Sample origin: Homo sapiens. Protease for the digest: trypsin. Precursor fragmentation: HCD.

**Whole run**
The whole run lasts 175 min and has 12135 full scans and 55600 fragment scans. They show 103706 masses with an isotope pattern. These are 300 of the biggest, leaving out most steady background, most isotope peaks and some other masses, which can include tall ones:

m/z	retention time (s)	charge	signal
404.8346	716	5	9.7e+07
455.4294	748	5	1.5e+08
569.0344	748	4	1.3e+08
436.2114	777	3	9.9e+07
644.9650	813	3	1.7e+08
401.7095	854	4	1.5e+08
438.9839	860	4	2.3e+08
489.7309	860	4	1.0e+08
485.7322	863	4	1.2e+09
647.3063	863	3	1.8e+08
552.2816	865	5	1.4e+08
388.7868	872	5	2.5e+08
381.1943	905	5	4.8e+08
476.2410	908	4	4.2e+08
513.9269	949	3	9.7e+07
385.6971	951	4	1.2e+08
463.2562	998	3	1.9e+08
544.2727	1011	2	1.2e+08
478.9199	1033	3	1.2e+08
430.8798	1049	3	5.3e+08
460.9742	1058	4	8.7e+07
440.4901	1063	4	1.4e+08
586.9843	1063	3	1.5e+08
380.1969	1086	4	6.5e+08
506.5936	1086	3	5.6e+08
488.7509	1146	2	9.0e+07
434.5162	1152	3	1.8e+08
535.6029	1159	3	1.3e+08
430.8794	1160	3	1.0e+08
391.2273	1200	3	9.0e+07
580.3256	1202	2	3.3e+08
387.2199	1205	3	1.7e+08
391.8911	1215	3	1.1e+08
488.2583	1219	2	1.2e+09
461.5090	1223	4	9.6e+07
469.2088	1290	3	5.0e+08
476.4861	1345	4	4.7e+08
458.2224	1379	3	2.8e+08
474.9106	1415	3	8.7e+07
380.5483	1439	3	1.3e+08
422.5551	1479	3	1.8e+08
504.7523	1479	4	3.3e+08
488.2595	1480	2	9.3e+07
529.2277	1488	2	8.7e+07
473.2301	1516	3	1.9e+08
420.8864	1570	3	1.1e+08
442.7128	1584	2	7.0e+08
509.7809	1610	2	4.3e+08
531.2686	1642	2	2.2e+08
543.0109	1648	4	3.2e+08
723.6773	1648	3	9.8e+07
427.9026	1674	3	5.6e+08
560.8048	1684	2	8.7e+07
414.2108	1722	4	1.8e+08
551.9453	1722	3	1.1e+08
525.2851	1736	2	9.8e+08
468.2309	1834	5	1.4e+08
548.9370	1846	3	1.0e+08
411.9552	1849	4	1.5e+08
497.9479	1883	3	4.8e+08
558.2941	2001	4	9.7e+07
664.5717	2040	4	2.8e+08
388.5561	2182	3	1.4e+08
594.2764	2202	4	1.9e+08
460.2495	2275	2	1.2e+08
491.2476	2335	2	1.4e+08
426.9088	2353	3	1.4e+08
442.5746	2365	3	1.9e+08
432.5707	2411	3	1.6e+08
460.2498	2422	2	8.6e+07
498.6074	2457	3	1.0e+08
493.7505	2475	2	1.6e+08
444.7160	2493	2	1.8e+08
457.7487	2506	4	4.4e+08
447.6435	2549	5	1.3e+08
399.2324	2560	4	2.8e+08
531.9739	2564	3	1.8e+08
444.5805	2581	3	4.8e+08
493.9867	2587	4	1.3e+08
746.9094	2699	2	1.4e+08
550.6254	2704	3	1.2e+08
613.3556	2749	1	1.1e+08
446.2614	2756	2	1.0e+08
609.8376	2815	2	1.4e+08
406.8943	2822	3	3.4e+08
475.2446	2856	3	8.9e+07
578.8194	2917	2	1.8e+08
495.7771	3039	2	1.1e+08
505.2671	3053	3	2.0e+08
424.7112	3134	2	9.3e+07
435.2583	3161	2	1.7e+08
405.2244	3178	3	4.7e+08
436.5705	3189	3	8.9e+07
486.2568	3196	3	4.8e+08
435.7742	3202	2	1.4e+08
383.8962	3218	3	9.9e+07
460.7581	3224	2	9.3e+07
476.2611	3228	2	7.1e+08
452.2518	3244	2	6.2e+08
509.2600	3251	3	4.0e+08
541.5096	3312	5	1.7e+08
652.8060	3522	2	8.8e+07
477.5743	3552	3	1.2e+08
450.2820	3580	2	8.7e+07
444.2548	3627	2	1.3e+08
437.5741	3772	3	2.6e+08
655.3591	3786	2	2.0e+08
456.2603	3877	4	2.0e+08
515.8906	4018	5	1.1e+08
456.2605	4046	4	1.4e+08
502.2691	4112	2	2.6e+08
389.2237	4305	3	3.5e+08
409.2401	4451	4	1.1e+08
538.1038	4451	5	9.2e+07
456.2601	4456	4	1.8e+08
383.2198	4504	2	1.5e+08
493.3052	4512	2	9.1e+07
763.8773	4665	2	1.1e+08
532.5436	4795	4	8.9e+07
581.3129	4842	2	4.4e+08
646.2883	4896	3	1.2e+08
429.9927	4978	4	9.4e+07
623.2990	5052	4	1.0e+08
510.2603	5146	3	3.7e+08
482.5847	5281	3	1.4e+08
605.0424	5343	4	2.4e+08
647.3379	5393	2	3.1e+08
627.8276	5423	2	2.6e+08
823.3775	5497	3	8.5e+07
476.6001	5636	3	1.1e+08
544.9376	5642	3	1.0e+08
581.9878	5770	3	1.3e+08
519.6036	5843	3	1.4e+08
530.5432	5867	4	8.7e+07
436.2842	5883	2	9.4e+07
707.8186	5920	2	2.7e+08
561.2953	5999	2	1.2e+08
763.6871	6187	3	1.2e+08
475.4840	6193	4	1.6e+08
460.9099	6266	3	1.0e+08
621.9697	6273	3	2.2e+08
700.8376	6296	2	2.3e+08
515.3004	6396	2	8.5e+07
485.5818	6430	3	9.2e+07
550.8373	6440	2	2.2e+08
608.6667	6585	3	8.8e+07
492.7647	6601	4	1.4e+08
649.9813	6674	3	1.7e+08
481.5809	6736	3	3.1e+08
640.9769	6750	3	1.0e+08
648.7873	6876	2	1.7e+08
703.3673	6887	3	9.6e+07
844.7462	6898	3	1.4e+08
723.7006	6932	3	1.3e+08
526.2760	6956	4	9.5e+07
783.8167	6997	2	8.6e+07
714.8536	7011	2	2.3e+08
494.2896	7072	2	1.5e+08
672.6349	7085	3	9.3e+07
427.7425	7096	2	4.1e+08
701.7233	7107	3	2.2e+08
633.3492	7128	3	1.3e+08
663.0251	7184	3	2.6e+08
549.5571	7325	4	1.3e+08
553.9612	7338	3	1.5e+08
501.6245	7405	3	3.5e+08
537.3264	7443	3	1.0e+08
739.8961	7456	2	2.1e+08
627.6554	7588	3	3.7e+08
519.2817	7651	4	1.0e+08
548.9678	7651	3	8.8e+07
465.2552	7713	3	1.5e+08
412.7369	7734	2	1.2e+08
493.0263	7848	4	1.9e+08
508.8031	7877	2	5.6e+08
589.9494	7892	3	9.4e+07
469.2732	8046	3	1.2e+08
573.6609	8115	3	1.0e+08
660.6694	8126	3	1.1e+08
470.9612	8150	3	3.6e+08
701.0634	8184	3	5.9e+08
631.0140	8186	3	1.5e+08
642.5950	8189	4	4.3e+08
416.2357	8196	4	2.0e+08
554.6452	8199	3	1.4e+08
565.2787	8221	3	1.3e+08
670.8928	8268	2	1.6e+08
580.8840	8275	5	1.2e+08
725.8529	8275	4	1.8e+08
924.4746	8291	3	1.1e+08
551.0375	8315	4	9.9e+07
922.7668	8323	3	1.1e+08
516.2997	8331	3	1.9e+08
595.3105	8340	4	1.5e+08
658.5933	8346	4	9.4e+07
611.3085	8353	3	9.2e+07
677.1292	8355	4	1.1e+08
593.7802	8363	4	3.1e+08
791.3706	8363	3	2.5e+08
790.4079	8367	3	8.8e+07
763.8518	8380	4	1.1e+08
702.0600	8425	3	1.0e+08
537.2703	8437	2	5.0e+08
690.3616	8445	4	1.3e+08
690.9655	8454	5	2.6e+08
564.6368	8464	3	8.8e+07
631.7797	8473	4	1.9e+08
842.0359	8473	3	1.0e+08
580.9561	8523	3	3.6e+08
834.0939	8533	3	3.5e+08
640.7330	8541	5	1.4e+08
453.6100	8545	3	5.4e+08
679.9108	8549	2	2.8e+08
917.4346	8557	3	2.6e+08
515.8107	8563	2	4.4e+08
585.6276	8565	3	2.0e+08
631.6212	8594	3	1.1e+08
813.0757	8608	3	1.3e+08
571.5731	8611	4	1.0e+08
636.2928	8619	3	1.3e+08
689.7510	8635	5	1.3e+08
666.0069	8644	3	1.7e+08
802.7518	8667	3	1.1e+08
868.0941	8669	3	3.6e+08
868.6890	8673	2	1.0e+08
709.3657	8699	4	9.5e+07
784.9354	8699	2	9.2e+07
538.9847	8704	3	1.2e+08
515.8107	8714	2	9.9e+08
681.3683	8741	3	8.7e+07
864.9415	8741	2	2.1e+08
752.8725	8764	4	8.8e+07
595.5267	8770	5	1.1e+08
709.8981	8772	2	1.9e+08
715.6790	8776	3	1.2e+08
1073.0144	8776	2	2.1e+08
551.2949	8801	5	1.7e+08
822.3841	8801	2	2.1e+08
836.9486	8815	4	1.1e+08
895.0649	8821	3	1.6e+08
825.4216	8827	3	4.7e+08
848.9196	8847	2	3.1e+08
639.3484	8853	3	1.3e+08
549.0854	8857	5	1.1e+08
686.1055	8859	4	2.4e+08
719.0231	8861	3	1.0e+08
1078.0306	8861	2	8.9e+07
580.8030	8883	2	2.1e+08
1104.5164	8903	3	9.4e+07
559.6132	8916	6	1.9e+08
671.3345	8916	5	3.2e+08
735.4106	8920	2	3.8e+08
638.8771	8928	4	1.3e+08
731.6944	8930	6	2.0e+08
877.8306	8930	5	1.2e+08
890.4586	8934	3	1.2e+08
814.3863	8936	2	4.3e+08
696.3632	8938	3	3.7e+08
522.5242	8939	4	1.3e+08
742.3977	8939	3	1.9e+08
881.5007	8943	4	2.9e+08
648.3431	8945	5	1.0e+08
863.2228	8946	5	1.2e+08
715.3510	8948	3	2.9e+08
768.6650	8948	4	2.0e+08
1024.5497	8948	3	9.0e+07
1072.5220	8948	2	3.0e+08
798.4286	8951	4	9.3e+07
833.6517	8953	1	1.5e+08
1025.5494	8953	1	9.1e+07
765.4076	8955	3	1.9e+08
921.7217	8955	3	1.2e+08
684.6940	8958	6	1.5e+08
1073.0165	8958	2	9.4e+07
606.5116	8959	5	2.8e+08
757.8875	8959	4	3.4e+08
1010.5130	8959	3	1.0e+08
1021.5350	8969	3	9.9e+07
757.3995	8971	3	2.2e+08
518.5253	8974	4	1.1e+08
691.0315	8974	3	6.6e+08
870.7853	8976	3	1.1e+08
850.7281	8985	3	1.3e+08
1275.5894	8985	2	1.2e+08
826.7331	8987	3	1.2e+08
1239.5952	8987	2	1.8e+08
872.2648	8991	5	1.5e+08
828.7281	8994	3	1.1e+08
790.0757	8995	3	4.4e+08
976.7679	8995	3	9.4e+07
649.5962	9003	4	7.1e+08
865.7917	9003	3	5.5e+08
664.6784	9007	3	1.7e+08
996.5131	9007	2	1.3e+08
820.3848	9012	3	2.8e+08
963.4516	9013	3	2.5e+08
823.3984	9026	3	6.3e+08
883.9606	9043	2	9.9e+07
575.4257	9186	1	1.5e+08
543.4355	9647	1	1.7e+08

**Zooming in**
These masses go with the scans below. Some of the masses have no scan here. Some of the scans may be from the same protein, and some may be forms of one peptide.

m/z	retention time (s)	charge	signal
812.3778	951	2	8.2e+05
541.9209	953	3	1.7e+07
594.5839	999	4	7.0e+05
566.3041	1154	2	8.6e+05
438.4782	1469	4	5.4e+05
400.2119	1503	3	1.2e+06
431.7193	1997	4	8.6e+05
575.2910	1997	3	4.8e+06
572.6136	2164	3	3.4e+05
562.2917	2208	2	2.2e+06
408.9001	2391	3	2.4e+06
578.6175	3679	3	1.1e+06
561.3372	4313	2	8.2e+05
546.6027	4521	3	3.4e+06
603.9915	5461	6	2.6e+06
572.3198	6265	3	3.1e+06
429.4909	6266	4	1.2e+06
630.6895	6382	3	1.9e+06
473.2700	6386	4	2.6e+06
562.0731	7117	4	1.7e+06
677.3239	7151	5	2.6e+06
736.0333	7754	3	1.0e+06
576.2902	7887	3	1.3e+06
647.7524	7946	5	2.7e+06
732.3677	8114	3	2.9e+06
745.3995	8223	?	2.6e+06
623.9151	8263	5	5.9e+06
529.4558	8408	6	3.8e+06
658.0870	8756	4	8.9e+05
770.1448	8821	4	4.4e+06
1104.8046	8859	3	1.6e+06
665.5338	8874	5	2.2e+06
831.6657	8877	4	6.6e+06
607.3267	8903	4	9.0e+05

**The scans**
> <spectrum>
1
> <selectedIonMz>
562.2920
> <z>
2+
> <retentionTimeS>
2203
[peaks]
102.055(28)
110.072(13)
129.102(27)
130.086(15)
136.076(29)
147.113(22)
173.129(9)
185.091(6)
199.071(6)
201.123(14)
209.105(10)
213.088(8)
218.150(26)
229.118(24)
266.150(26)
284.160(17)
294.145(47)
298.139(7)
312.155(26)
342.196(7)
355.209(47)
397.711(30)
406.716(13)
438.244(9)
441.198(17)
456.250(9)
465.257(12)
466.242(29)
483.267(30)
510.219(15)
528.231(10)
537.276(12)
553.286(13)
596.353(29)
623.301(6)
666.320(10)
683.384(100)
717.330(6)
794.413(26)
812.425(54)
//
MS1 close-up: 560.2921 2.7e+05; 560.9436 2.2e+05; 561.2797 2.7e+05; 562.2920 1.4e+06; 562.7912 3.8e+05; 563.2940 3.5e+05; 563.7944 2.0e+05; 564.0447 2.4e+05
Fragment annotation:
147.11 → y1 +K
218.15 → y2 +A
355.21 → y3 +H
483.27 → y4 +Q
596.35 → y5 +I
683.38 → y6 +S
342.20 → y6^2
812.43 → y7 +E
406.72 → y7^2
456.25 → y8^2 +V
213.09 → b2 +[Gln->pyro-Glu]-QT
312.16 → b3 +V
441.20 → b4 +E
528.23 → b5 +S
129.10 → y1-H2O
130.09 → y1-NH3
201.12 → y2-NH3
465.26 → y4-H2O
466.24 → y4-NH3
794.41 → y7-H2O
397.71 → y7-H2O^2
294.15 → b3-H2O
510.22 → b5-H2O
623.30 → b6-H2O
185.09 → a2
284.16 → a3
553.29 → parent-H2O^2
209.11 → internal HA
229.12 → internal VE
102.06 → E immonium
110.07 → H immonium
What it could be:
1) [Gln->pyro-Glu]-QTVESIQHAK [very strong, 99%]
From: Translation initiation factor IF-2, mitochondrial (MTIF2, P46199)

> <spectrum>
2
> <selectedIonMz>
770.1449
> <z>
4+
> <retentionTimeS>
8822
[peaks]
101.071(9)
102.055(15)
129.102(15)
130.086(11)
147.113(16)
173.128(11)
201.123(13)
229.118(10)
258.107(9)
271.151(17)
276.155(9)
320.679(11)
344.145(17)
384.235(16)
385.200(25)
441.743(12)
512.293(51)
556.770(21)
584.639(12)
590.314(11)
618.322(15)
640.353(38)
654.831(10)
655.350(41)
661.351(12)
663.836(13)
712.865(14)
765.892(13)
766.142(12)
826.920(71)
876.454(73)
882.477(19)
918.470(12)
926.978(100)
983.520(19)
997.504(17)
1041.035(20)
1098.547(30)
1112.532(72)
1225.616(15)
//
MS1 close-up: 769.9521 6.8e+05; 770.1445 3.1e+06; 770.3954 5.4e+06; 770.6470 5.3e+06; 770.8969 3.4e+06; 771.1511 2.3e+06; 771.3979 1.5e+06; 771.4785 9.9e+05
Fragment annotation:
147.11 → y1 +K
276.16 → y2 +E
590.31 → y5 +SNL
661.35 → y6 +A
655.35 → y11^2
712.87 → y12^2 +D
826.92 → y14^2 +DL
876.45 → y15^2 +V
584.64 → y15^3
926.98 → y16^2 +T
618.32 → y16^3
983.52 → y17^2 +L
1041.04 → y18^2 +D
1098.55 → y19^2 +D
271.15 → b2 +NR
384.24 → b3 +L
512.29 → b4 +Q
640.35 → b5 +Q
320.68 → b5^2
385.20 → b6^2 +E
882.48 → b7 +L
441.74 → b7^2
997.50 → b8 +D
1112.53 → b9 +D
556.77 → b9^2
1225.62 → b10 +L
663.84 → b11^2 +T
129.10 → y1-H2O
130.09 → y1-NH3
918.47 → y16-NH3^2
654.83 → b11-H2O^2
765.89 → parent-NH3^4
173.13 → internal TV-CO
201.12 → internal TV
229.12 → internal LD
258.11 → internal QE
344.15 → internal LDD
101.07 → Q immonium
102.06 → E immonium
766.14 → parent-NH3^4 M+1
What it could be:
1) NRLQQELDDLTVDLDHQRQVASNLEK [very strong, 99%]
From: Myosin-10 (MYH10, P35580)

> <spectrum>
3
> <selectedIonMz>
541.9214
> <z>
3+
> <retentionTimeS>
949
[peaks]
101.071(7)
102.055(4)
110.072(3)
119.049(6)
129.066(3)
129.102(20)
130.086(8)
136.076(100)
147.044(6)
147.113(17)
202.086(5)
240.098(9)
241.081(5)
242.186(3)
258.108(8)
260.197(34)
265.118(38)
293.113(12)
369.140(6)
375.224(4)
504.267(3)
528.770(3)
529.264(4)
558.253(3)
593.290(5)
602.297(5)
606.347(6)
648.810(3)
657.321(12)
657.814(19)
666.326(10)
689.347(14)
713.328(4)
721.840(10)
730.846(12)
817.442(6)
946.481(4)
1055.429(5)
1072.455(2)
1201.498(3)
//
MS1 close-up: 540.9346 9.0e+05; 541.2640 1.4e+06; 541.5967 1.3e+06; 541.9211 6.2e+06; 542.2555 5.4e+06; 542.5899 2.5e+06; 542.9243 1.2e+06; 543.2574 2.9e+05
Fragment annotation:
147.11 → y1 +K
260.20 → y2 +L
375.22 → y3 +D
504.27 → y4 +E
689.35 → y6 +GQ
817.44 → y7 +K
946.48 → y8 +E
602.30 → y10^2 +EQ
666.33 → y11^2 +Q
730.85 → y12^2 +E
293.11 → b2 +YE
129.10 → y1-H2O
130.09 → y1-NH3
242.19 → y2-H2O
528.77 → y9-H2O^2
529.26 → y9-NH3^2
593.29 → y10-H2O^2
657.32 → y11-H2O^2
657.81 → y11-NH3^2
721.84 → y12-H2O^2
265.12 → a2
240.10 → internal EQ-H2O
258.11 → internal EQ
101.07 → Q immonium
102.06 → E immonium
136.08 → Y immonium
What it could be:
1) YEQEQEKGQEDLK [very strong, 99%]
From: Translation initiation factor IF-2, mitochondrial (MTIF2, P46199)

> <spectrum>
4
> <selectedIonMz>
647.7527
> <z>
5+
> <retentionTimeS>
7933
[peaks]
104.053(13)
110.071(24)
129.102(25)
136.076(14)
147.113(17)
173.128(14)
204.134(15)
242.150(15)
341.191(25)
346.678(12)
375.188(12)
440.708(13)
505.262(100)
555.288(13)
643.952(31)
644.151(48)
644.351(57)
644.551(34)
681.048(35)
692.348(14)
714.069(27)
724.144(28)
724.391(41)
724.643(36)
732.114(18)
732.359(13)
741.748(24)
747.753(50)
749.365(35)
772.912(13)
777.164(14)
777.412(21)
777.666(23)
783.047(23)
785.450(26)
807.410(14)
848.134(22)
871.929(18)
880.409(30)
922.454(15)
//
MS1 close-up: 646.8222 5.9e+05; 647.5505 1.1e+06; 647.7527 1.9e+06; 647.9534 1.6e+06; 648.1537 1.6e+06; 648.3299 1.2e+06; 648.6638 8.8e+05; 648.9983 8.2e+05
Fragment annotation:
147.11 → y1 +K
204.13 → y2 +G
341.19 → y3 +H
555.29 → y5 +VD
692.35 → y6 +H
346.68 → y6^2
749.37 → y7 +G
375.19 → y7^2
880.41 → y8 +M
440.71 → y8^2
505.26 → b9^2
681.05 → b19^3
714.07 → b20^3 +V
747.75 → b21^3 +T
785.45 → b22^3 +I
848.13 → b24^3 +MG
129.10 → y1-H2O
643.95 → parent-H2O^5
644.15 → parent-NH3^5
104.05 → M immonium
110.07 → H immonium
644.35 → parent-NH3^5 M+1
644.55 → parent-NH3^5 M+2
What it could be:
1) DAVRRPQADPALLTPRSPVVTIMGHVDHGK via the M+1 peak [strong, 90%]
From: Translation initiation factor IF-2, mitochondrial (MTIF2, P46199)

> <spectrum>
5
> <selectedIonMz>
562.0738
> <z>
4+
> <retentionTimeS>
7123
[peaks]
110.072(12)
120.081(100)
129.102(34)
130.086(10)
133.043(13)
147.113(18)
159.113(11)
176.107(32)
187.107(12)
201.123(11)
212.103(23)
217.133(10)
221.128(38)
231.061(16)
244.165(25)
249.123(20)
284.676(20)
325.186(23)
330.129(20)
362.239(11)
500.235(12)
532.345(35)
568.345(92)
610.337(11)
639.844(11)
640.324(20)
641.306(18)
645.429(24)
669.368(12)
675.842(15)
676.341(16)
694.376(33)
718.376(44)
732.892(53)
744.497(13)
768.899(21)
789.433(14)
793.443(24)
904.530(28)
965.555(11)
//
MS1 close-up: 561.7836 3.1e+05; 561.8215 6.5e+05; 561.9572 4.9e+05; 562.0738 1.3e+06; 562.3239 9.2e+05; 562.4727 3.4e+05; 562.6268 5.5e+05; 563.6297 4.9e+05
Fragment annotation:
147.11 → y1 +K
244.17 → y2 +P
568.35 → y5 +PNL
284.68 → y5^2
187.11 → b2 +VS
669.37 → b7
965.56 → b10 +PAK
732.89 → b15^2
789.43 → b16^2 +L
129.10 → y1-H2O
130.09 → y1-NH3
159.11 → a2
325.19 → internal PNL
500.24 → internal PSSLD
What it could be:
1) VSPRAASPAKPSSLDLVPNLPK via the M+1 peak [strong, 90%]
From: Synaptopodin (SYNPO, Q8N3V7)

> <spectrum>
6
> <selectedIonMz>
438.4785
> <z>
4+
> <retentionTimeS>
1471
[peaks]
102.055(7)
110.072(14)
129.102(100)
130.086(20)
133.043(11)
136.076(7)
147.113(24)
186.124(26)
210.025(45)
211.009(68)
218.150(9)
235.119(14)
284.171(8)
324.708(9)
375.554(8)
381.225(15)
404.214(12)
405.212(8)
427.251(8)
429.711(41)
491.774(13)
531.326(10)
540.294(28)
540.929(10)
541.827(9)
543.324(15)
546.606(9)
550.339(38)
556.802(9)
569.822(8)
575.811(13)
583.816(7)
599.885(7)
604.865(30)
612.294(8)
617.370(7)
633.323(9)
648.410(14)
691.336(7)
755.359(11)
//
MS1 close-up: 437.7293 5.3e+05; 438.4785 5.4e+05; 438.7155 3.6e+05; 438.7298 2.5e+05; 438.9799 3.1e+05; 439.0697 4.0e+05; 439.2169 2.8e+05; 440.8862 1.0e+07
Fragment annotation:
147.11 → y1 +K
284.17 → y2 +H
381.23 → y3 +P
612.29 → y5 +AC[Carbamidomethyl]
491.77 → y8^2 +RTI
540.29 → y9^2 +P
575.81 → y10^2 +A
633.32 → y11^2 +D
755.36 → y13^2 +ED
546.61 → y14^3 +K
404.21 → b11^3
129.10 → y1-H2O
130.09 → y1-NH3
235.12 → b4-NH3^2
102.06 → E immonium
110.07 → H immonium
133.04 → C(cam) immonium
What it could be:
1) IKEDDAPRTIAC[Carbamidomethyl]PHK [very strong, 99%]
From: Transcriptional repressor protein YY1 (YY1, P25490)

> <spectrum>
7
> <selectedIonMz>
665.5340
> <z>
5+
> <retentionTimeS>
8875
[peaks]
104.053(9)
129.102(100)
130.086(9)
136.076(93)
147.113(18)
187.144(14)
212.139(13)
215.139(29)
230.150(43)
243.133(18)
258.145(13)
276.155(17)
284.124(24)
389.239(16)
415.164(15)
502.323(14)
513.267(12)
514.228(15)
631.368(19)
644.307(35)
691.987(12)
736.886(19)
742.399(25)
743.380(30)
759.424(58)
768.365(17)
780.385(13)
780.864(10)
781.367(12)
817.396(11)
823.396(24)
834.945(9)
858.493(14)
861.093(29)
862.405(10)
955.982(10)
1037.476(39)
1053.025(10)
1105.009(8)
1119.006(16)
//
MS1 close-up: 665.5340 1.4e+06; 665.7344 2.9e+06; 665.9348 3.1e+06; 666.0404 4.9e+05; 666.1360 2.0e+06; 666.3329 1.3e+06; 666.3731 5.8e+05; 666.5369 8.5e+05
Fragment annotation:
147.11 → y1 +K
276.16 → y2 +E
389.24 → y3 +L
502.32 → y4 +L
631.37 → y5 +E
759.42 → y6 +Q
858.49 → y7 +V
955.98 → y16^2
1053.03 → y18^2 +GH
780.39 → y20^3 +AY
823.40 → y21^3 +E
861.09 → y22^3 +I
230.15 → b2 +TK
513.27 → b5 +PAD
644.31 → b6 +M
743.38 → b7 +V
768.37 → b21^3
129.10 → y1-H2O
130.09 → y1-NH3
258.15 → y2-H2O
742.40 → y6-NH3
212.14 → b2-H2O
215.14 → internal IE-CO
243.13 → internal IE
284.12 → internal PAD
415.16 → internal PADM
514.23 → internal PADMV
104.05 → M immonium
136.08 → Y immonium
What it could be:
1) TKPADMVIEAYGHGQRTFGENYVQELLEK [very strong, 99%]
From: Pyridoxal phosphate homeostasis protein (PLPBP, O94903)

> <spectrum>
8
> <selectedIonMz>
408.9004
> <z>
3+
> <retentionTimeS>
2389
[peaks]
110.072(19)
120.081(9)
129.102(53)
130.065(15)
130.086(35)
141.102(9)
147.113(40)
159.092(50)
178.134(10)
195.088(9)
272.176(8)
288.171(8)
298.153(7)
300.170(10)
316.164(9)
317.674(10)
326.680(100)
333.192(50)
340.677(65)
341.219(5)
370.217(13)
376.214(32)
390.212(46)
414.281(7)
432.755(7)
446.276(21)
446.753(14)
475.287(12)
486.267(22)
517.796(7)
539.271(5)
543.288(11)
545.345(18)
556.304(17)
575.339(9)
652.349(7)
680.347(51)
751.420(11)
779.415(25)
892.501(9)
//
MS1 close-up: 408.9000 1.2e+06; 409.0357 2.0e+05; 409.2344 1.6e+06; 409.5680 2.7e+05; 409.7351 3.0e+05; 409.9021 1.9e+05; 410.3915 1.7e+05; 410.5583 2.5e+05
Fragment annotation:
147.11 → y1 +K
333.19 → y2 +W
446.28 → y3 +I
545.35 → y4 +V
370.22 → y6^2 +GH
556.30 → y9^2 +TRN[Deamidated]
486.27 → b4
543.29 → b5 +G
680.35 → b6 +H
340.68 → b6^2
779.42 → b7 +V
390.21 → b7^2
892.50 → b8 +I
446.75 → b8^2
129.10 → y1-H2O
130.09 → y1-NH3
316.16 → y2-NH3
652.35 → a6
751.42 → a7
195.09 → internal GH
272.18 → internal IW-CO
300.17 → internal IW
110.07 → H immonium
159.09 → W immonium
What it could be:
1) LTRN[Deamidated]GHVIWK [very strong, 98%]
From: Translation initiation factor IF-2, mitochondrial (MTIF2, P46199)

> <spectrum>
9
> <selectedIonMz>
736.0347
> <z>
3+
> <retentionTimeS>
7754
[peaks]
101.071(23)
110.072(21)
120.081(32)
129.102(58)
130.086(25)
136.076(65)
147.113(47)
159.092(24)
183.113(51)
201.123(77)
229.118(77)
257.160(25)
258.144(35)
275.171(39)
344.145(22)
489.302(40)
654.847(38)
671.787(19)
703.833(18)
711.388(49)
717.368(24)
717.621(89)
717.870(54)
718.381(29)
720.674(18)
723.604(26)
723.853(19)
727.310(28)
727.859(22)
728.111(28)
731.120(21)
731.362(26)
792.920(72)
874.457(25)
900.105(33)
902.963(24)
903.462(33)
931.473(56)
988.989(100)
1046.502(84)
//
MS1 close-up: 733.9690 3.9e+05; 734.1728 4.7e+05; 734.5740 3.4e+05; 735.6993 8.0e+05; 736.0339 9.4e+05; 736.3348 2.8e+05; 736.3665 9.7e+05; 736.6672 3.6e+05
Fragment annotation:
147.11 → y1 +K
275.17 → y2 +Q
489.30 → y4 +TL
654.85 → y11^2
711.39 → y12^2 +I
792.92 → y13^2 +Y
874.46 → y14^2 +Y
902.96 → y15^2 +G
931.47 → y16^2 +G
988.99 → y17^2 +N[Deamidated]
1046.50 → y18^2 +D
229.12 → b2 +LD
344.15 → b3 +N[Deamidated]
129.10 → y1-H2O
130.09 → y1-NH3
257.16 → y2-H2O
258.14 → y2-NH3
201.12 → a2
101.07 → Q immonium
120.08 → F immonium
136.08 → Y immonium
903.46 → y15^2 M+1
What it could be:
1) LDN[Deamidated]GGYYITTRAQFDTLQK via the M+1 peak [strong, 90%]
From: Tyrosine-protein kinase Yes (YES1, P07947)

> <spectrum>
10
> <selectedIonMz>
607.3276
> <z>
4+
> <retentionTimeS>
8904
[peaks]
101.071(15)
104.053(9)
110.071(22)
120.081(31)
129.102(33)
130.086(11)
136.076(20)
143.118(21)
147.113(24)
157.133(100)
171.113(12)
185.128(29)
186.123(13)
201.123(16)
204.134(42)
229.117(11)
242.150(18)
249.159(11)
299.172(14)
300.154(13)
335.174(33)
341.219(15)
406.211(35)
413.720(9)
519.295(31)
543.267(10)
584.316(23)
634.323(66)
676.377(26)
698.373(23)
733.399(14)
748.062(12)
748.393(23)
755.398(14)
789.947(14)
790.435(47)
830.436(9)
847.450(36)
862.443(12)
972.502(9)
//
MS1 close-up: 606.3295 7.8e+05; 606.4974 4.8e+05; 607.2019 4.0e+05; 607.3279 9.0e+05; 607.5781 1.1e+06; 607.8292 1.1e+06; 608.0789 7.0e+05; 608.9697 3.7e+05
Fragment annotation:
147.11 → y1 +K
204.13 → y2 +G
335.17 → y3 +M
406.21 → y4 +A
519.30 → y5 +L
634.32 → y6 +D
830.44 → y15^2
972.50 → y17^2 +FH
748.06 → y20^3 +GLQ
185.13 → b2 +AL
242.15 → b3 +G
676.38 → b12^2
790.44 → b14^2 +ID
129.10 → y1-H2O
130.09 → y1-NH3
186.12 → y2-H2O
157.13 → a2
143.12 → internal LG-CO
171.11 → internal LG
201.12 → internal LD-CO
229.12 → internal LD
299.17 → internal GLQ
300.15 → internal DLA
101.07 → Q immonium
104.05 → M immonium
110.07 → H immonium
120.08 → F immonium
748.39 → y20^3 M+1
What it could be:
1) ALGLQFHSRILDIDNVDLAMGK [very strong, 99%]
From: Mitochondrial import inner membrane translocase subunit TIM44 (TIMM44, O43615)

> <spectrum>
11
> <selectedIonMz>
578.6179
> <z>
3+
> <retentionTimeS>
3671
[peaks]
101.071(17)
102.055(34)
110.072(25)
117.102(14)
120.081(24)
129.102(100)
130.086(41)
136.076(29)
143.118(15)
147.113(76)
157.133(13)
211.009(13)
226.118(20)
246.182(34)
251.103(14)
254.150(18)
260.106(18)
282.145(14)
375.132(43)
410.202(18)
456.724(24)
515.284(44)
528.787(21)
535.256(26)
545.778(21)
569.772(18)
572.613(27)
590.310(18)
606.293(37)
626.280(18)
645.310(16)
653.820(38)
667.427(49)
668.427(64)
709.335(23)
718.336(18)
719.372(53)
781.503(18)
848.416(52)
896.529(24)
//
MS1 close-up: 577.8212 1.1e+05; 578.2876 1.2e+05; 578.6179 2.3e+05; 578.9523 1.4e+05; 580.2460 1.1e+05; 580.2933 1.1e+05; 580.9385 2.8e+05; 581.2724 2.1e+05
Fragment annotation:
147.11 → y1 +K
246.18 → y2 +V
535.26 → y4 +C[Carbamidomethyl]E
606.29 → y5 +A
719.37 → y6 +L
848.42 → y7 +E
545.78 → y9^2 +NK
653.82 → y11^2 +TD
718.34 → y12^2 +E
129.10 → y1-H2O
130.09 → y1-NH3
645.31 → y11-NH3^2
709.34 → y12-H2O^2
282.15 → b3-NH3
410.20 → b4-H2O
626.28 → b6-H2O
101.07 → a1
572.61 → parent-H2O^3
102.06 → E immonium
What it could be:
1) QGLETDNKELAC[Carbamidomethyl]EVK [very strong, 99%]
From: Myosin-10 (MYH10, P35580)

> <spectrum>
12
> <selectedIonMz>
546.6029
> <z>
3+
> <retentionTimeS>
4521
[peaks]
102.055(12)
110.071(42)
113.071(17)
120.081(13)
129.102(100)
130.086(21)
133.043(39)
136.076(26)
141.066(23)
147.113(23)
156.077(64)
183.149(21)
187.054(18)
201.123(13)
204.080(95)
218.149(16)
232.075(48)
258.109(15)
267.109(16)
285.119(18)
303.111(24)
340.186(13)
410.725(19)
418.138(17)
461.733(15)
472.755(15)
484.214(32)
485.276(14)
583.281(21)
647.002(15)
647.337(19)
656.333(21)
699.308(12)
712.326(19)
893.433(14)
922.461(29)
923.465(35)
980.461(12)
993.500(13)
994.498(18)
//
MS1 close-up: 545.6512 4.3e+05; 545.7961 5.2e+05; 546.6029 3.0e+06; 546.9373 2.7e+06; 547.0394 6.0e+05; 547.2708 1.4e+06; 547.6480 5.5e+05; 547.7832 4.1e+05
Fragment annotation:
156.08 → y1 +H
285.12 → y2 +E
484.21 → y4 +AQ
583.28 → y5 +V
712.33 → y6 +E
922.46 → y8 +PL
461.73 → y8^2
993.50 → y9 +A
232.08 → b2 +C[Carbamidomethyl]A
303.11 → b3 +A
418.14 → b4 +D
267.11 → y2-H2O
699.31 → b7-NH3
133.04 → a1
204.08 → a2
258.11 → internal QE
340.19 → internal PLE
102.06 → E immonium
110.07 → H immonium
What it could be:
1) C[Carbamidomethyl]AADVKAPLEVAQEH [very strong, 99%]
From: Pyridoxal phosphate homeostasis protein (PLPBP, O94903)

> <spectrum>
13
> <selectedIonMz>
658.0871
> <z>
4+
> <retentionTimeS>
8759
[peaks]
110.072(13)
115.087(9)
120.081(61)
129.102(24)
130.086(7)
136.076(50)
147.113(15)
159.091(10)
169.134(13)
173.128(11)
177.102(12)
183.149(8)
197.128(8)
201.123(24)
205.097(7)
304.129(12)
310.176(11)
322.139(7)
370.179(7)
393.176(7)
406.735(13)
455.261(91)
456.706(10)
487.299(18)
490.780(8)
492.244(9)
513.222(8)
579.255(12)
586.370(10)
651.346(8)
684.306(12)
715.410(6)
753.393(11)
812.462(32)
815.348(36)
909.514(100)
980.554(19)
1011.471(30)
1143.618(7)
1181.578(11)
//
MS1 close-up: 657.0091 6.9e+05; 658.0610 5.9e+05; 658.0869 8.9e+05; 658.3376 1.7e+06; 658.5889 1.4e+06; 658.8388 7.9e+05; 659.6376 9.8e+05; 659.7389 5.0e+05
Fragment annotation:
147.11 → y1 +K
487.30 → y4 +PRS
586.37 → y5 +V
715.41 → y6 +E
812.46 → y7 +P
406.74 → y7^2
909.51 → y8 +P
455.26 → y8^2
980.55 → y9 +A
490.78 → y9^2
1143.62 → y10 +Y
651.35 → y12^2 +GT
753.39 → y14^2 +GF
684.31 → b6
815.35 → b7 +M
456.71 → b8^2 +P
1011.47 → b9 +V
1181.58 → b11 +LG
129.10 → y1-H2O
130.09 → y1-NH3
169.13 → internal PV-CO
177.10 → internal GF-CO
197.13 → internal PV
205.10 → internal GF
304.13 → internal GTY-H2O
322.14 → internal GTY
393.18 → internal GTYA
110.07 → H immonium
120.08 → F immonium
136.08 → Y immonium
What it could be:
1) LNDGHFMPVLGFGTYAPPEVPRSK [very strong, 99%]
From: Aldo-keto reductase family 1 member C3 (AKR1C3, P42330)

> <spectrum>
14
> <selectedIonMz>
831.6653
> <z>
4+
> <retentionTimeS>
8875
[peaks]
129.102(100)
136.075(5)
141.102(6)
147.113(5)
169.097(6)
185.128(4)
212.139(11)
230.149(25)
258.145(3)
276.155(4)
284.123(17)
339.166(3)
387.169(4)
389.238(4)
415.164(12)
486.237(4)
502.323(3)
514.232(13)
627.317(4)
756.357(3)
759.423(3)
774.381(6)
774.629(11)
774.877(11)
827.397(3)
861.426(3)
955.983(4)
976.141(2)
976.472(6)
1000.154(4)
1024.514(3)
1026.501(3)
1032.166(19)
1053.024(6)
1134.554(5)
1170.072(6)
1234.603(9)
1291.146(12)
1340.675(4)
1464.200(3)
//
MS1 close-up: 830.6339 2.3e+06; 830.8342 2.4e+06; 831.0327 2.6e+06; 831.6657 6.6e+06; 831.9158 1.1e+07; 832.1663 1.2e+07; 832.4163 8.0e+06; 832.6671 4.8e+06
The same neutral mass as scan 7, in a different charge state and at about the same time. Recurring here: scan 7's b2, y1, y2, y3, y4, y6, y16^2 and y18^2.
Fragment annotation:
147.11 → y1 +K
276.16 → y2 +E
389.24 → y3 +L
502.32 → y4 +L
759.42 → y6 +QE
955.98 → y16^2
1024.51 → y17^2 +H
1053.02 → y18^2 +G
1134.55 → y19^2 +Y
1170.07 → y20^2 +A
1234.60 → y21^2 +E
1291.15 → y22^2 +I
1340.68 → y23^2 +V
976.14 → y25^3 +DM
1032.17 → y27^3 +PA
774.38 → y27^4
230.15 → b2 +TK
129.10 → y1-H2O
258.15 → y2-H2O
212.14 → b2-H2O
284.12 → internal PAD
415.16 → internal PADM
514.23 → internal PADMV
627.32 → internal PADMVI
136.08 → Y immonium
774.63 → y27^4 M+1
774.88 → y27^4 M+2
976.47 → y25^3 M+1
What it could be:
1) TKPADMVIEAYGHGQRTFGENYVQELLEK [very strong, 99%]
From: Pyridoxal phosphate homeostasis protein (PLPBP, O94903)

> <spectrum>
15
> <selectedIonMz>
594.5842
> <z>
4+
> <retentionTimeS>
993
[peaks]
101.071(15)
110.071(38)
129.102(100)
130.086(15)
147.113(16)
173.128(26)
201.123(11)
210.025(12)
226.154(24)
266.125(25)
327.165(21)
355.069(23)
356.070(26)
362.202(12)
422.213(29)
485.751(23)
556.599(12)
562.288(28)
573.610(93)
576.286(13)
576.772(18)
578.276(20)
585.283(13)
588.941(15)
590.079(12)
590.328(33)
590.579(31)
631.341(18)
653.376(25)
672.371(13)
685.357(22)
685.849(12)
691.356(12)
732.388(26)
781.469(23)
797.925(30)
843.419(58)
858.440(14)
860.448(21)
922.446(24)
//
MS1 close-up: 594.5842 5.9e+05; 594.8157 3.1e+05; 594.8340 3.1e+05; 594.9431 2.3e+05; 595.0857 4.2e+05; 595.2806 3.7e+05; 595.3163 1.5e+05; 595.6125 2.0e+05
Fragment annotation:
147.11 → y1 +K
362.20 → y4 +ASG
578.28 → y6 +SE
691.36 → y7 +L
685.36 → y13^2
797.93 → y15^2 +PK
653.38 → b6
781.47 → b7 +K
129.10 → y1-H2O
130.09 → y1-NH3
590.08 → parent-H2O^4
590.33 → parent-NH3^4
101.07 → Q immonium
590.58 → parent-NH3^4 M+1
What it could be:
1) SPRIQAKPKPKPNQNLSEASGK [strong, 90%]
From: Synaptopodin (SYNPO, Q8N3V7)

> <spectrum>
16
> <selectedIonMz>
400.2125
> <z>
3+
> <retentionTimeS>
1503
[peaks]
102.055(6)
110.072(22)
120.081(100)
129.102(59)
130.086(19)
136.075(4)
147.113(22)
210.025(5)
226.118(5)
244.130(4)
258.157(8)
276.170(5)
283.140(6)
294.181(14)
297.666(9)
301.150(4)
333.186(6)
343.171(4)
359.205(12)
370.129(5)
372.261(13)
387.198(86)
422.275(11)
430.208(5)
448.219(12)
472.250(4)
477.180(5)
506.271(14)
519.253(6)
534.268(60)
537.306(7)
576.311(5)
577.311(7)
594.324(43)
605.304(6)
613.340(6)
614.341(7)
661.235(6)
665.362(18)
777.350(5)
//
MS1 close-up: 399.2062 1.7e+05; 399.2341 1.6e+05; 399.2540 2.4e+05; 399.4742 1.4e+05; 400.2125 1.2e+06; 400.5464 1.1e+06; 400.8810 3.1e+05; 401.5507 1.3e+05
Fragment annotation:
147.11 → y1 +K
294.18 → y2 +F
422.28 → y3 +K
537.31 → y4 +D
594.32 → y5 +G
297.67 → y5^2
665.36 → y6 +A
333.19 → y6^2
258.16 → b2 +RT
387.20 → b3 +E
534.27 → b4 +F
605.30 → b5 +A
777.35 → b7 +GD
129.10 → y1-H2O
130.09 → y1-NH3
276.17 → y2-H2O
576.31 → y5-H2O
359.21 → a3
506.27 → a4
577.31 → a5
244.13 → internal DK
301.15 → internal GDK
448.22 → internal GDKF
102.06 → E immonium
120.08 → F immonium
What it could be:
1) RTEFAGDKFK [very strong, 99%]
From: Mitochondrial import inner membrane translocase subunit TIM44 (TIMM44, O43615)

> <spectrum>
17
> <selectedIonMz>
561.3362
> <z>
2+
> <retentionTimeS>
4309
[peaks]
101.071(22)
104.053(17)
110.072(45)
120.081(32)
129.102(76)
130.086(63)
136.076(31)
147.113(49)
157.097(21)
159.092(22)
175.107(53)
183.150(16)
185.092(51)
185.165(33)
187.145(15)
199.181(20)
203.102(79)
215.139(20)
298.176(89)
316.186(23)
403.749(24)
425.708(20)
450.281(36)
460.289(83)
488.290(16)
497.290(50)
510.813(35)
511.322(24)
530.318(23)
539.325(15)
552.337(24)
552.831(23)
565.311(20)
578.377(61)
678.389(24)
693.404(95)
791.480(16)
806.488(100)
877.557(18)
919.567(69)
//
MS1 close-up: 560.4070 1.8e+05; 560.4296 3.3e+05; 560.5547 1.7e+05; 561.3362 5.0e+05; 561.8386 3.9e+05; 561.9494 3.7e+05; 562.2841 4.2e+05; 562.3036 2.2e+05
Fragment annotation:
147.11 → y1 +K
450.28 → y3 +FR
578.38 → y4 +K
693.40 → y5 +D
806.49 → y6 +L
403.75 → y6^2
919.57 → y7 +L
460.29 → y7^2
510.81 → y8^2 +T
203.10 → b2 +TT
316.19 → b3 +L
129.10 → y1-H2O
130.09 → y1-NH3
185.09 → b2-H2O
298.18 → b3-H2O
175.11 → a2
552.34 → parent-H2O^2
187.15 → internal TL-CO
215.14 → internal TL
120.08 → F immonium
What it could be:
1) TTLLDKFRK [very strong, 99%]
From: Translation initiation factor IF-2, mitochondrial (MTIF2, P46199)

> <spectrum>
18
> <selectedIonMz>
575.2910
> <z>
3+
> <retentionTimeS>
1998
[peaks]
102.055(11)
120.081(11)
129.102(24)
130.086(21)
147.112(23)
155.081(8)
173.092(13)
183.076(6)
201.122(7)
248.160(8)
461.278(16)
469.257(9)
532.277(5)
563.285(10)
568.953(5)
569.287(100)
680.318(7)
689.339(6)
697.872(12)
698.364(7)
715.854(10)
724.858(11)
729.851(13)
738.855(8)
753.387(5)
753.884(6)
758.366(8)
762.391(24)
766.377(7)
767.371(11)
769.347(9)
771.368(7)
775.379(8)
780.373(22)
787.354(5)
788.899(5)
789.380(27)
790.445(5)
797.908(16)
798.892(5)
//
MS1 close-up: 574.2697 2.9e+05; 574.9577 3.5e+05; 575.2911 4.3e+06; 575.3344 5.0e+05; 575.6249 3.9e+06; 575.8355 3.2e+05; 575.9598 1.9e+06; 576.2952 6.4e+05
Fragment annotation:
147.11 → y1 +K
248.16 → y2 +T
790.45 → y7
469.26 → y8^2 +F
697.87 → y12^2
762.39 → y13^2 +E
797.91 → y14^2 +A
532.28 → y14^3
787.35 → b7
738.86 → b13^2
789.38 → b14^2 +T
129.10 → y1-H2O
130.09 → y1-NH3
753.39 → y13-H2O^2
753.88 → y13-NH3^2
788.90 → y14-H2O^2
183.08 → b2-H2O
769.35 → b7-H2O
680.32 → b12-H2O^2
729.85 → b13-H2O^2
780.37 → b14-H2O^2
102.06 → a1
173.09 → a2
569.29 → parent-H2O^3
201.12 → internal VT
120.08 → F immonium
What it could be:
1) EAETRAEFAERSVTK [very strong, 99%]
From: Tropomyosin alpha-1 chain (TPM1, P09493)

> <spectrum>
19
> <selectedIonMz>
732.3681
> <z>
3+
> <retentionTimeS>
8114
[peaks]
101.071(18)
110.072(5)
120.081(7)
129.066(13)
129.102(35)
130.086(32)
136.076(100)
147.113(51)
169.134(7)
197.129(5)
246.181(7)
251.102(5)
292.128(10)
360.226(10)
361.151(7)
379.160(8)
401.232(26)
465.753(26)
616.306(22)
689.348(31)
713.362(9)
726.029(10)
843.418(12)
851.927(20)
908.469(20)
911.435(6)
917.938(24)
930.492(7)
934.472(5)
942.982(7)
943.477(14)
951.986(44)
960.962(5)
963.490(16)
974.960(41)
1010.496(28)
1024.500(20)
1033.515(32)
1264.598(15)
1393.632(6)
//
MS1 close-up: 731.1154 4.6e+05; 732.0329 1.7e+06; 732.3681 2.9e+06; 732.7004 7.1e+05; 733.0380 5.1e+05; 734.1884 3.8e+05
Fragment annotation:
147.11 → y1 +K
246.18 → y2 +V
360.23 → y3 +N
401.23 → y7^2
930.49 → y8 +E
465.75 → y8^2
616.31 → y10^2 +WD
851.93 → y14^2
908.47 → y15^2 +L
951.99 → y16^2 +S
1033.52 → y17^2 +Y
689.35 → y17^3
129.07 → b2 +GA
292.13 → b3 +Y
379.16 → b4 +S
963.49 → b9
1264.60 → b11 +WD
1393.63 → b12 +E
917.94 → b16^2
974.96 → b17^2 +N
1024.50 → b18^2 +V
129.10 → y1-H2O
130.09 → y1-NH3
843.42 → y14-NH3^2
942.98 → y16-H2O^2
943.48 → y16-NH3^2
361.15 → b4-H2O
101.07 → a2
726.03 → parent-H2O^3
251.10 → internal YS
136.08 → Y immonium
What it could be:
1) GAYSLSIRDWDEIRGDNVK via the M+1 peak [very strong, 99%]
From: Tyrosine-protein kinase Yes (YES1, P07947)

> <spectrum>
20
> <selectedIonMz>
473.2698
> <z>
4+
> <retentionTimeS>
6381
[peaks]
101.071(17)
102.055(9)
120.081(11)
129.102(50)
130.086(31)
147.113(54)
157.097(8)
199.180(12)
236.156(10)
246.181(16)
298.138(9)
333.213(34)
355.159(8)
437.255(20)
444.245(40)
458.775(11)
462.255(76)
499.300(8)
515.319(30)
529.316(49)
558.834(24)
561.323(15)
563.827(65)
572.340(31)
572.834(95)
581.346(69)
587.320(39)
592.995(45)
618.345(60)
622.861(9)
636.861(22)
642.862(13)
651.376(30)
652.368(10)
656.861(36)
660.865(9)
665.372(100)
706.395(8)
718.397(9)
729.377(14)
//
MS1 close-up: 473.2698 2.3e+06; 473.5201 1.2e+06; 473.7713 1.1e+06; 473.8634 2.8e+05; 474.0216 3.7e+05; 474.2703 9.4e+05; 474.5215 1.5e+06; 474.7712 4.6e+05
Fragment annotation:
147.11 → y1 +K
246.18 → y2 +V
333.21 → y3 +S
462.26 → y4 +E
561.32 → y5 +V
618.35 → y6 +G
660.87 → y12^2
593.00 → y17^3
499.30 → b5
437.26 → b8^2 +AFR
529.32 → b10^2 +AL
572.83 → b11^2 +S
636.86 → b12^2 +Q
665.37 → b13^2 +G
129.10 → y1-H2O
130.09 → y1-NH3
444.25 → y4-H2O
729.38 → y7-NH3
563.83 → b11-H2O^2
656.86 → b13-NH3^2
706.40 → b14-NH3^2
157.10 → internal GV
101.07 → Q immonium
102.06 → E immonium
120.08 → F immonium
What it could be:
1) LGRTAAFRALSQGVESVK [very strong, 99%]
From: Mitochondrial import inner membrane translocase subunit TIM44 (TIMM44, O43615)

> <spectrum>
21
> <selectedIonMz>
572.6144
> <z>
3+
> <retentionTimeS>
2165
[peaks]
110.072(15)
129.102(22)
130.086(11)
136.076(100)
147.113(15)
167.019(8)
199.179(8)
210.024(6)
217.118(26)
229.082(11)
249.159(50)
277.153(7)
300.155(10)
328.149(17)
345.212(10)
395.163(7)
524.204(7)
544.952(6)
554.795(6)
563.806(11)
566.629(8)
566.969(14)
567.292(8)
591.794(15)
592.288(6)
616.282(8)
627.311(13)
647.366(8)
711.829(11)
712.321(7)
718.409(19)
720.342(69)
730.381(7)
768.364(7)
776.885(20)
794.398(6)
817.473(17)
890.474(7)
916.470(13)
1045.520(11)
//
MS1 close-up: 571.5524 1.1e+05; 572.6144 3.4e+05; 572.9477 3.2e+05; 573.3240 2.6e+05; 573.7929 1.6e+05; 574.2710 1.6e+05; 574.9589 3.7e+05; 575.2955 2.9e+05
Fragment annotation:
147.11 → y1 +K
916.47 → y7
1045.52 → y8 +E
591.79 → y9^2 +H
627.31 → y10^2 +A
720.34 → y12^2 +GE
776.89 → y13^2 +L
277.15 → b2 +YL
129.10 → y1-H2O
130.09 → y1-NH3
711.83 → y12-NH3^2
768.36 → y13-NH3^2
249.16 → a2
300.16 → internal LGE
110.07 → H immonium
136.08 → Y immonium
What it could be:
1) YLGEAHEWNQNRAK [very strong, 99%]
From: NEDD4-binding protein 2 (N4BP2, Q86UW6)

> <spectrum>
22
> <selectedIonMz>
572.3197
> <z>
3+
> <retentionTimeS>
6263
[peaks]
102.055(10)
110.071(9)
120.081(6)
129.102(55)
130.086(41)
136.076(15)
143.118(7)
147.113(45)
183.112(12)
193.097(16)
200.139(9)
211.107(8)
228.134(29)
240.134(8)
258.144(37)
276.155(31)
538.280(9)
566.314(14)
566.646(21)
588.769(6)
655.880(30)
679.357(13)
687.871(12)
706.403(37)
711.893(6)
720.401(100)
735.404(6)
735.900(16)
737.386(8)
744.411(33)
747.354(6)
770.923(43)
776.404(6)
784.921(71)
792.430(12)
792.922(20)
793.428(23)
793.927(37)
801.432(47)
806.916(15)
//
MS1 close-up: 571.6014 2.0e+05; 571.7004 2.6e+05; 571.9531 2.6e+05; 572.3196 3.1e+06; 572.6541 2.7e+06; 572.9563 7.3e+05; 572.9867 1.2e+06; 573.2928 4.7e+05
Fragment annotation:
147.11 → y1 +K
276.16 → y2 +E
687.87 → y11^2
744.41 → y12^2 +L
801.43 → y13^2 +N
228.13 → b2 +LN
655.88 → b11^2
720.40 → b12^2 +E
784.92 → b13^2 +E
129.10 → y1-H2O
130.09 → y1-NH3
258.14 → y2-H2O
679.36 → y11-NH3^2
735.40 → y12-H2O^2
735.90 → y12-NH3^2
792.43 → y13-H2O^2
792.92 → y13-NH3^2
211.11 → b2-NH3
711.89 → b12-NH3^2
776.40 → b13-NH3^2
200.14 → a2
566.31 → parent-H2O^3
566.65 → parent-NH3^3
102.06 → E immonium
793.43 → y13-NH3^2 M+1
793.93 → y13-NH3^2 M+2
What it could be:
1) LNLSSRIRQLEEEK [strong, 90%]
From: Myosin-10 (MYH10, P35580)

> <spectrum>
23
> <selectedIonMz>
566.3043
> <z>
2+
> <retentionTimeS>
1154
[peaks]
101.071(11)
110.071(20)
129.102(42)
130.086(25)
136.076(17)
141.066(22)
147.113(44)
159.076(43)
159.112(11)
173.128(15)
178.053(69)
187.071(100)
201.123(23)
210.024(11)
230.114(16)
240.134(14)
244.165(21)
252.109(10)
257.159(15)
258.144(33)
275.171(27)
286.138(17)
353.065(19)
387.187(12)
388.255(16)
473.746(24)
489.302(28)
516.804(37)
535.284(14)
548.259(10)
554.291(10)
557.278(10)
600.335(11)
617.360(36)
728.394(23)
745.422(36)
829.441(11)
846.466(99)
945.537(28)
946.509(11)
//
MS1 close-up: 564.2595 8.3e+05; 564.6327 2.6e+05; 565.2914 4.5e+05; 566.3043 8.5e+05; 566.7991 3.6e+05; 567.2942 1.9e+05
Fragment annotation:
147.11 → y1 +K
275.17 → y2 +Q
388.26 → y3 +I
489.30 → y4 +T
617.36 → y5 +Q
745.42 → y6 +Q
846.47 → y7 +T
945.54 → y8 +V
187.07 → b2 +GE
286.14 → b3 +V
387.19 → b4 +T
129.10 → y1-H2O
130.09 → y1-NH3
257.16 → y2-H2O
600.34 → y5-NH3
728.39 → y6-NH3
829.44 → y7-NH3
159.08 → a2
258.14 → a3
173.13 → internal VT-CO
201.12 → internal VT
230.11 → internal TQ
101.07 → Q immonium
What it could be:
1) GEVTQQTIQK [very strong, 99%]
From: Calcium-responsive transactivator (SS18L1, O75177)

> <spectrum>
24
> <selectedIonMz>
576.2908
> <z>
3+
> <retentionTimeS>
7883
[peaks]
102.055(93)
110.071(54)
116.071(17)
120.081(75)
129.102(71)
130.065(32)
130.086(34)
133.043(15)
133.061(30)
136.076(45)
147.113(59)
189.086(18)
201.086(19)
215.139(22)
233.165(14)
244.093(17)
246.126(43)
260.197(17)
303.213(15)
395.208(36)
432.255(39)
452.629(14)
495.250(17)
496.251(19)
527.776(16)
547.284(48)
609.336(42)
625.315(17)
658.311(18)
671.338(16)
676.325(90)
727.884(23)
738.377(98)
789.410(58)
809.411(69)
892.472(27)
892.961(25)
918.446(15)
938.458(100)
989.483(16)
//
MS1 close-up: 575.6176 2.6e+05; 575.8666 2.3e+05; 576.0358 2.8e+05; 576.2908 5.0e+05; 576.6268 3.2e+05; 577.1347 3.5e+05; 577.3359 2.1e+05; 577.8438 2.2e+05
Fragment annotation:
147.11 → y1 +K
303.21 → y2 +R
432.26 → y3 +E
547.28 → y4 +D
676.33 → y5 +E
789.41 → y6 +L
395.21 → y6^2
918.45 → y7 +E
989.48 → y8 +A
495.25 → y8^2
496.25 → b4
609.34 → b5 +L
738.38 → b6 +E
809.41 → b7 +A
938.46 → b8 +E
129.10 → y1-H2O
130.09 → y1-NH3
658.31 → y5-H2O
201.09 → internal EA
102.06 → E immonium
What it could be:
1) [Gln->pyro-Glu]-QVRELEAELEDERK [very strong, 99%]
From: Myosin-10 (MYH10, P35580)

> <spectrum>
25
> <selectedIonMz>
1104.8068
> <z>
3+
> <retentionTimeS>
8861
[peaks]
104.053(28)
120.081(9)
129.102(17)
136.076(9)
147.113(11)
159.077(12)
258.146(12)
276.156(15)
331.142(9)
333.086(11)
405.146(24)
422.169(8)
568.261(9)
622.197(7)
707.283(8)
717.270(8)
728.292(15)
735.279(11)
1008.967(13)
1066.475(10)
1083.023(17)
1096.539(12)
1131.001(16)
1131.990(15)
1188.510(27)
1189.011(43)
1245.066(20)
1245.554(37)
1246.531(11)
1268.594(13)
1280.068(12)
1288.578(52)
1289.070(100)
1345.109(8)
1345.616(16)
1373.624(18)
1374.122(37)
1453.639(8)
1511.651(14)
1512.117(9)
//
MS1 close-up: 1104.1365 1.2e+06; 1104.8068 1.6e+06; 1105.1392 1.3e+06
Fragment annotation:
147.11 → y1 +K
276.16 → y2 +E
568.26 → y4 +YE
728.29 → y5 +C[Carbamidomethyl]
1096.54 → y8 +RIV
1268.59 → y10 +GD
1008.97 → y16^2
1066.48 → y17^2 +D
1131.00 → y18^2 +E
1188.51 → y19^2 +D
1245.07 → y20^2 +L
1288.58 → y21^2 +S
1345.11 → y22^2 +L
1373.62 → y23^2 +G
1453.64 → y24^2 +C[Carbamidomethyl]
159.08 → b2 +TG
405.15 → b4 +MD
622.20 → b6 +C[Carbamidomethyl]G
735.28 → b7 +L
129.10 → y1-H2O
258.15 → y2-H2O
1280.07 → y21-NH3^2
717.27 → b7-H2O
707.28 → a7
331.14 → internal C[Carbamidomethyl]GL
333.09 → internal DC[Carbamidomethyl]G
104.05 → M immonium
120.08 → F immonium
136.08 → Y immonium
1189.01 → y19^2 M+1
1289.07 → y21^2 M+1
1345.62 → y22^2 M+1
1374.12 → y23^2 M+1
What it could be:
1) TGMDC[Carbamidomethyl]GLSLDEDNMEFQVGDRIVC[Carbamidomethyl]YEEK via the M+2 peak [very strong, 99%]
From: Translation initiation factor IF-2, mitochondrial (MTIF2, P46199)

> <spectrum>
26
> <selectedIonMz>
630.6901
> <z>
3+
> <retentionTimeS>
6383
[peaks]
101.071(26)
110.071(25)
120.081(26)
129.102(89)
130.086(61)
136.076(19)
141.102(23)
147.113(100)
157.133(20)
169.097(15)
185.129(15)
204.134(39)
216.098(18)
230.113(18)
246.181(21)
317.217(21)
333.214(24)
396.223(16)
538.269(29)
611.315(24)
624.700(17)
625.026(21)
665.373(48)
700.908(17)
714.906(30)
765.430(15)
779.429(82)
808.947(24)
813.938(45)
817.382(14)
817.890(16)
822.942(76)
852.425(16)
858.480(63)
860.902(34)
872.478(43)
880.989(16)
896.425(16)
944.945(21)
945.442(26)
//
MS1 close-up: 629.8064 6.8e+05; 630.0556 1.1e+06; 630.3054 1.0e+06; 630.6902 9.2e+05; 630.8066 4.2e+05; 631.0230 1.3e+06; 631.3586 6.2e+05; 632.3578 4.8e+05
Same neutral mass as scan 20, in a different charge state and at about the same time. Shared peaks include that scan's b13^2, y1, y2 and y3.
Fragment annotation:
147.11 → y1 +K
246.18 → y2 +V
333.21 → y3 +S
665.37 → b13^2
714.91 → b14^2 +V
779.43 → b15^2 +E
822.94 → b16^2 +S
872.48 → b17^2 +V
129.10 → y1-H2O
130.09 → y1-NH3
813.94 → b16-H2O^2
157.13 → internal AL-CO
185.13 → internal AL
216.10 → internal SQ
101.07 → Q immonium
120.08 → F immonium
What it could be:
1) LGRTAAFRALSQGVESVK [strong, 90%]
From: Mitochondrial import inner membrane translocase subunit TIM44 (TIMM44, O43615)

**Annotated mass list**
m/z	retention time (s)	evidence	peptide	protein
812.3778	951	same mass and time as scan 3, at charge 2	YEQEQEKGQEDLK	MTIF2
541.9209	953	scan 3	YEQEQEKGQEDLK	MTIF2
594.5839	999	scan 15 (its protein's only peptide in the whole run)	SPRIQAKPKPKPNQNLSEASGK	SYNPO (rests on one peptide)
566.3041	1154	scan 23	GEVTQQTIQK	SS18L1
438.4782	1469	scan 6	IKEDDAPRTIAC[Carbamidomethyl]PHK	YY1
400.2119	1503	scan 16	RTEFAGDKFK	TIMM44
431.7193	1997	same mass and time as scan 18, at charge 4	EAETRAEFAERSVTK	TPM1
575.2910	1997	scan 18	EAETRAEFAERSVTK	TPM1
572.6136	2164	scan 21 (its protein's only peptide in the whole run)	YLGEAHEWNQNRAK	N4BP2 (rests on one peptide)
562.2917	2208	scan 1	[Gln->pyro-Glu]-QTVESIQHAK	MTIF2
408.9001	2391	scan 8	LTRN[Deamidated]GHVIWK	MTIF2
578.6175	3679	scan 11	QGLETDNKELAC[Carbamidomethyl]EVK	MYH10
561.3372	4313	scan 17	TTLLDKFRK	MTIF2
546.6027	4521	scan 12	C[Carbamidomethyl]AADVKAPLEVAQEH	PLPBP
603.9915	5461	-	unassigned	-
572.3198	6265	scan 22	LNLSSRIRQLEEEK	MYH10
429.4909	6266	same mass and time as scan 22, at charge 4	LNLSSRIRQLEEEK	MYH10
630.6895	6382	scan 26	LGRTAAFRALSQGVESVK	TIMM44
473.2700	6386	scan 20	LGRTAAFRALSQGVESVK	TIMM44
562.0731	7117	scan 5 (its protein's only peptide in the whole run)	VSPRAASPAKPSSLDLVPNLPK via the M+1 peak	SYNPO (rests on one peptide)
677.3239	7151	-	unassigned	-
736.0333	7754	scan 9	LDN[Deamidated]GGYYITTRAQFDTLQK via the M+1 peak	YES1
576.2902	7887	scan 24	[Gln->pyro-Glu]-QVRELEAELEDERK	MYH10
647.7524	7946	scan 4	DAVRRPQADPALLTPRSPVVTIMGHVDHGK via the M+1 peak	MTIF2
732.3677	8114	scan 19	GAYSLSIRDWDEIRGDNVK via the M+1 peak	YES1
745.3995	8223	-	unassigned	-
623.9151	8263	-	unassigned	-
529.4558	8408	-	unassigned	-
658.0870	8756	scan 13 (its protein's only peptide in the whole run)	LNDGHFMPVLGFGTYAPPEVPRSK	AKR1C3 (rests on one peptide)
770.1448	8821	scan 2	NRLQQELDDLTVDLDHQRQVASNLEK	MYH10
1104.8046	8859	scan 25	TGMDC[Carbamidomethyl]GLSLDEDNMEFQVGDRIVC[Carbamidomethyl]YEEK via the M+2 peak	MTIF2
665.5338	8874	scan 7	TKPADMVIEAYGHGQRTFGENYVQELLEK	PLPBP
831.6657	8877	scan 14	TKPADMVIEAYGHGQRTFGENYVQELLEK	PLPBP
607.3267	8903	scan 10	ALGLQFHSRILDIDNVDLAMGK	TIMM44

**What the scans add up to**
- Scans 1, 3, 4, 8, 17 and 25: 6 peptides of Translation initiation factor IF-2, mitochondrial (MTIF2, P46199). These scans cover residues 164-202, 268-277, 449-461, 661-670 and 688-715 of its 727 residues.
- Scans 2, 11, 22 and 24: 4 peptides of Myosin-10 (MYH10, P35580). These scans cover residues 1227-1241, 1332-1345, 1423-1448 and 1597-1610 of its 1976 residues.
- Scans 5 and 15: 2 peptides of Synaptopodin (SYNPO, Q8N3V7). These scans cover residues 702-723 and 827-848 of its 929 residues.
- Scans 7, 12 and 14: 2 peptides of Pyridoxal phosphate homeostasis protein (PLPBP, O94903). These scans cover residues 48-76 and 261-275 of its 275 residues.
- Scans 9 and 19: 2 peptides of Tyrosine-protein kinase Yes (YES1, P07947). These scans cover residues 192-210 and 217-235 of its 543 residues.
- Scans 10, 16, 20 and 26: 3 peptides of Mitochondrial import inner membrane translocase subunit TIM44 (TIMM44, O43615). These scans cover residues 170-187, 210-219 and 360-381 of its 452 residues.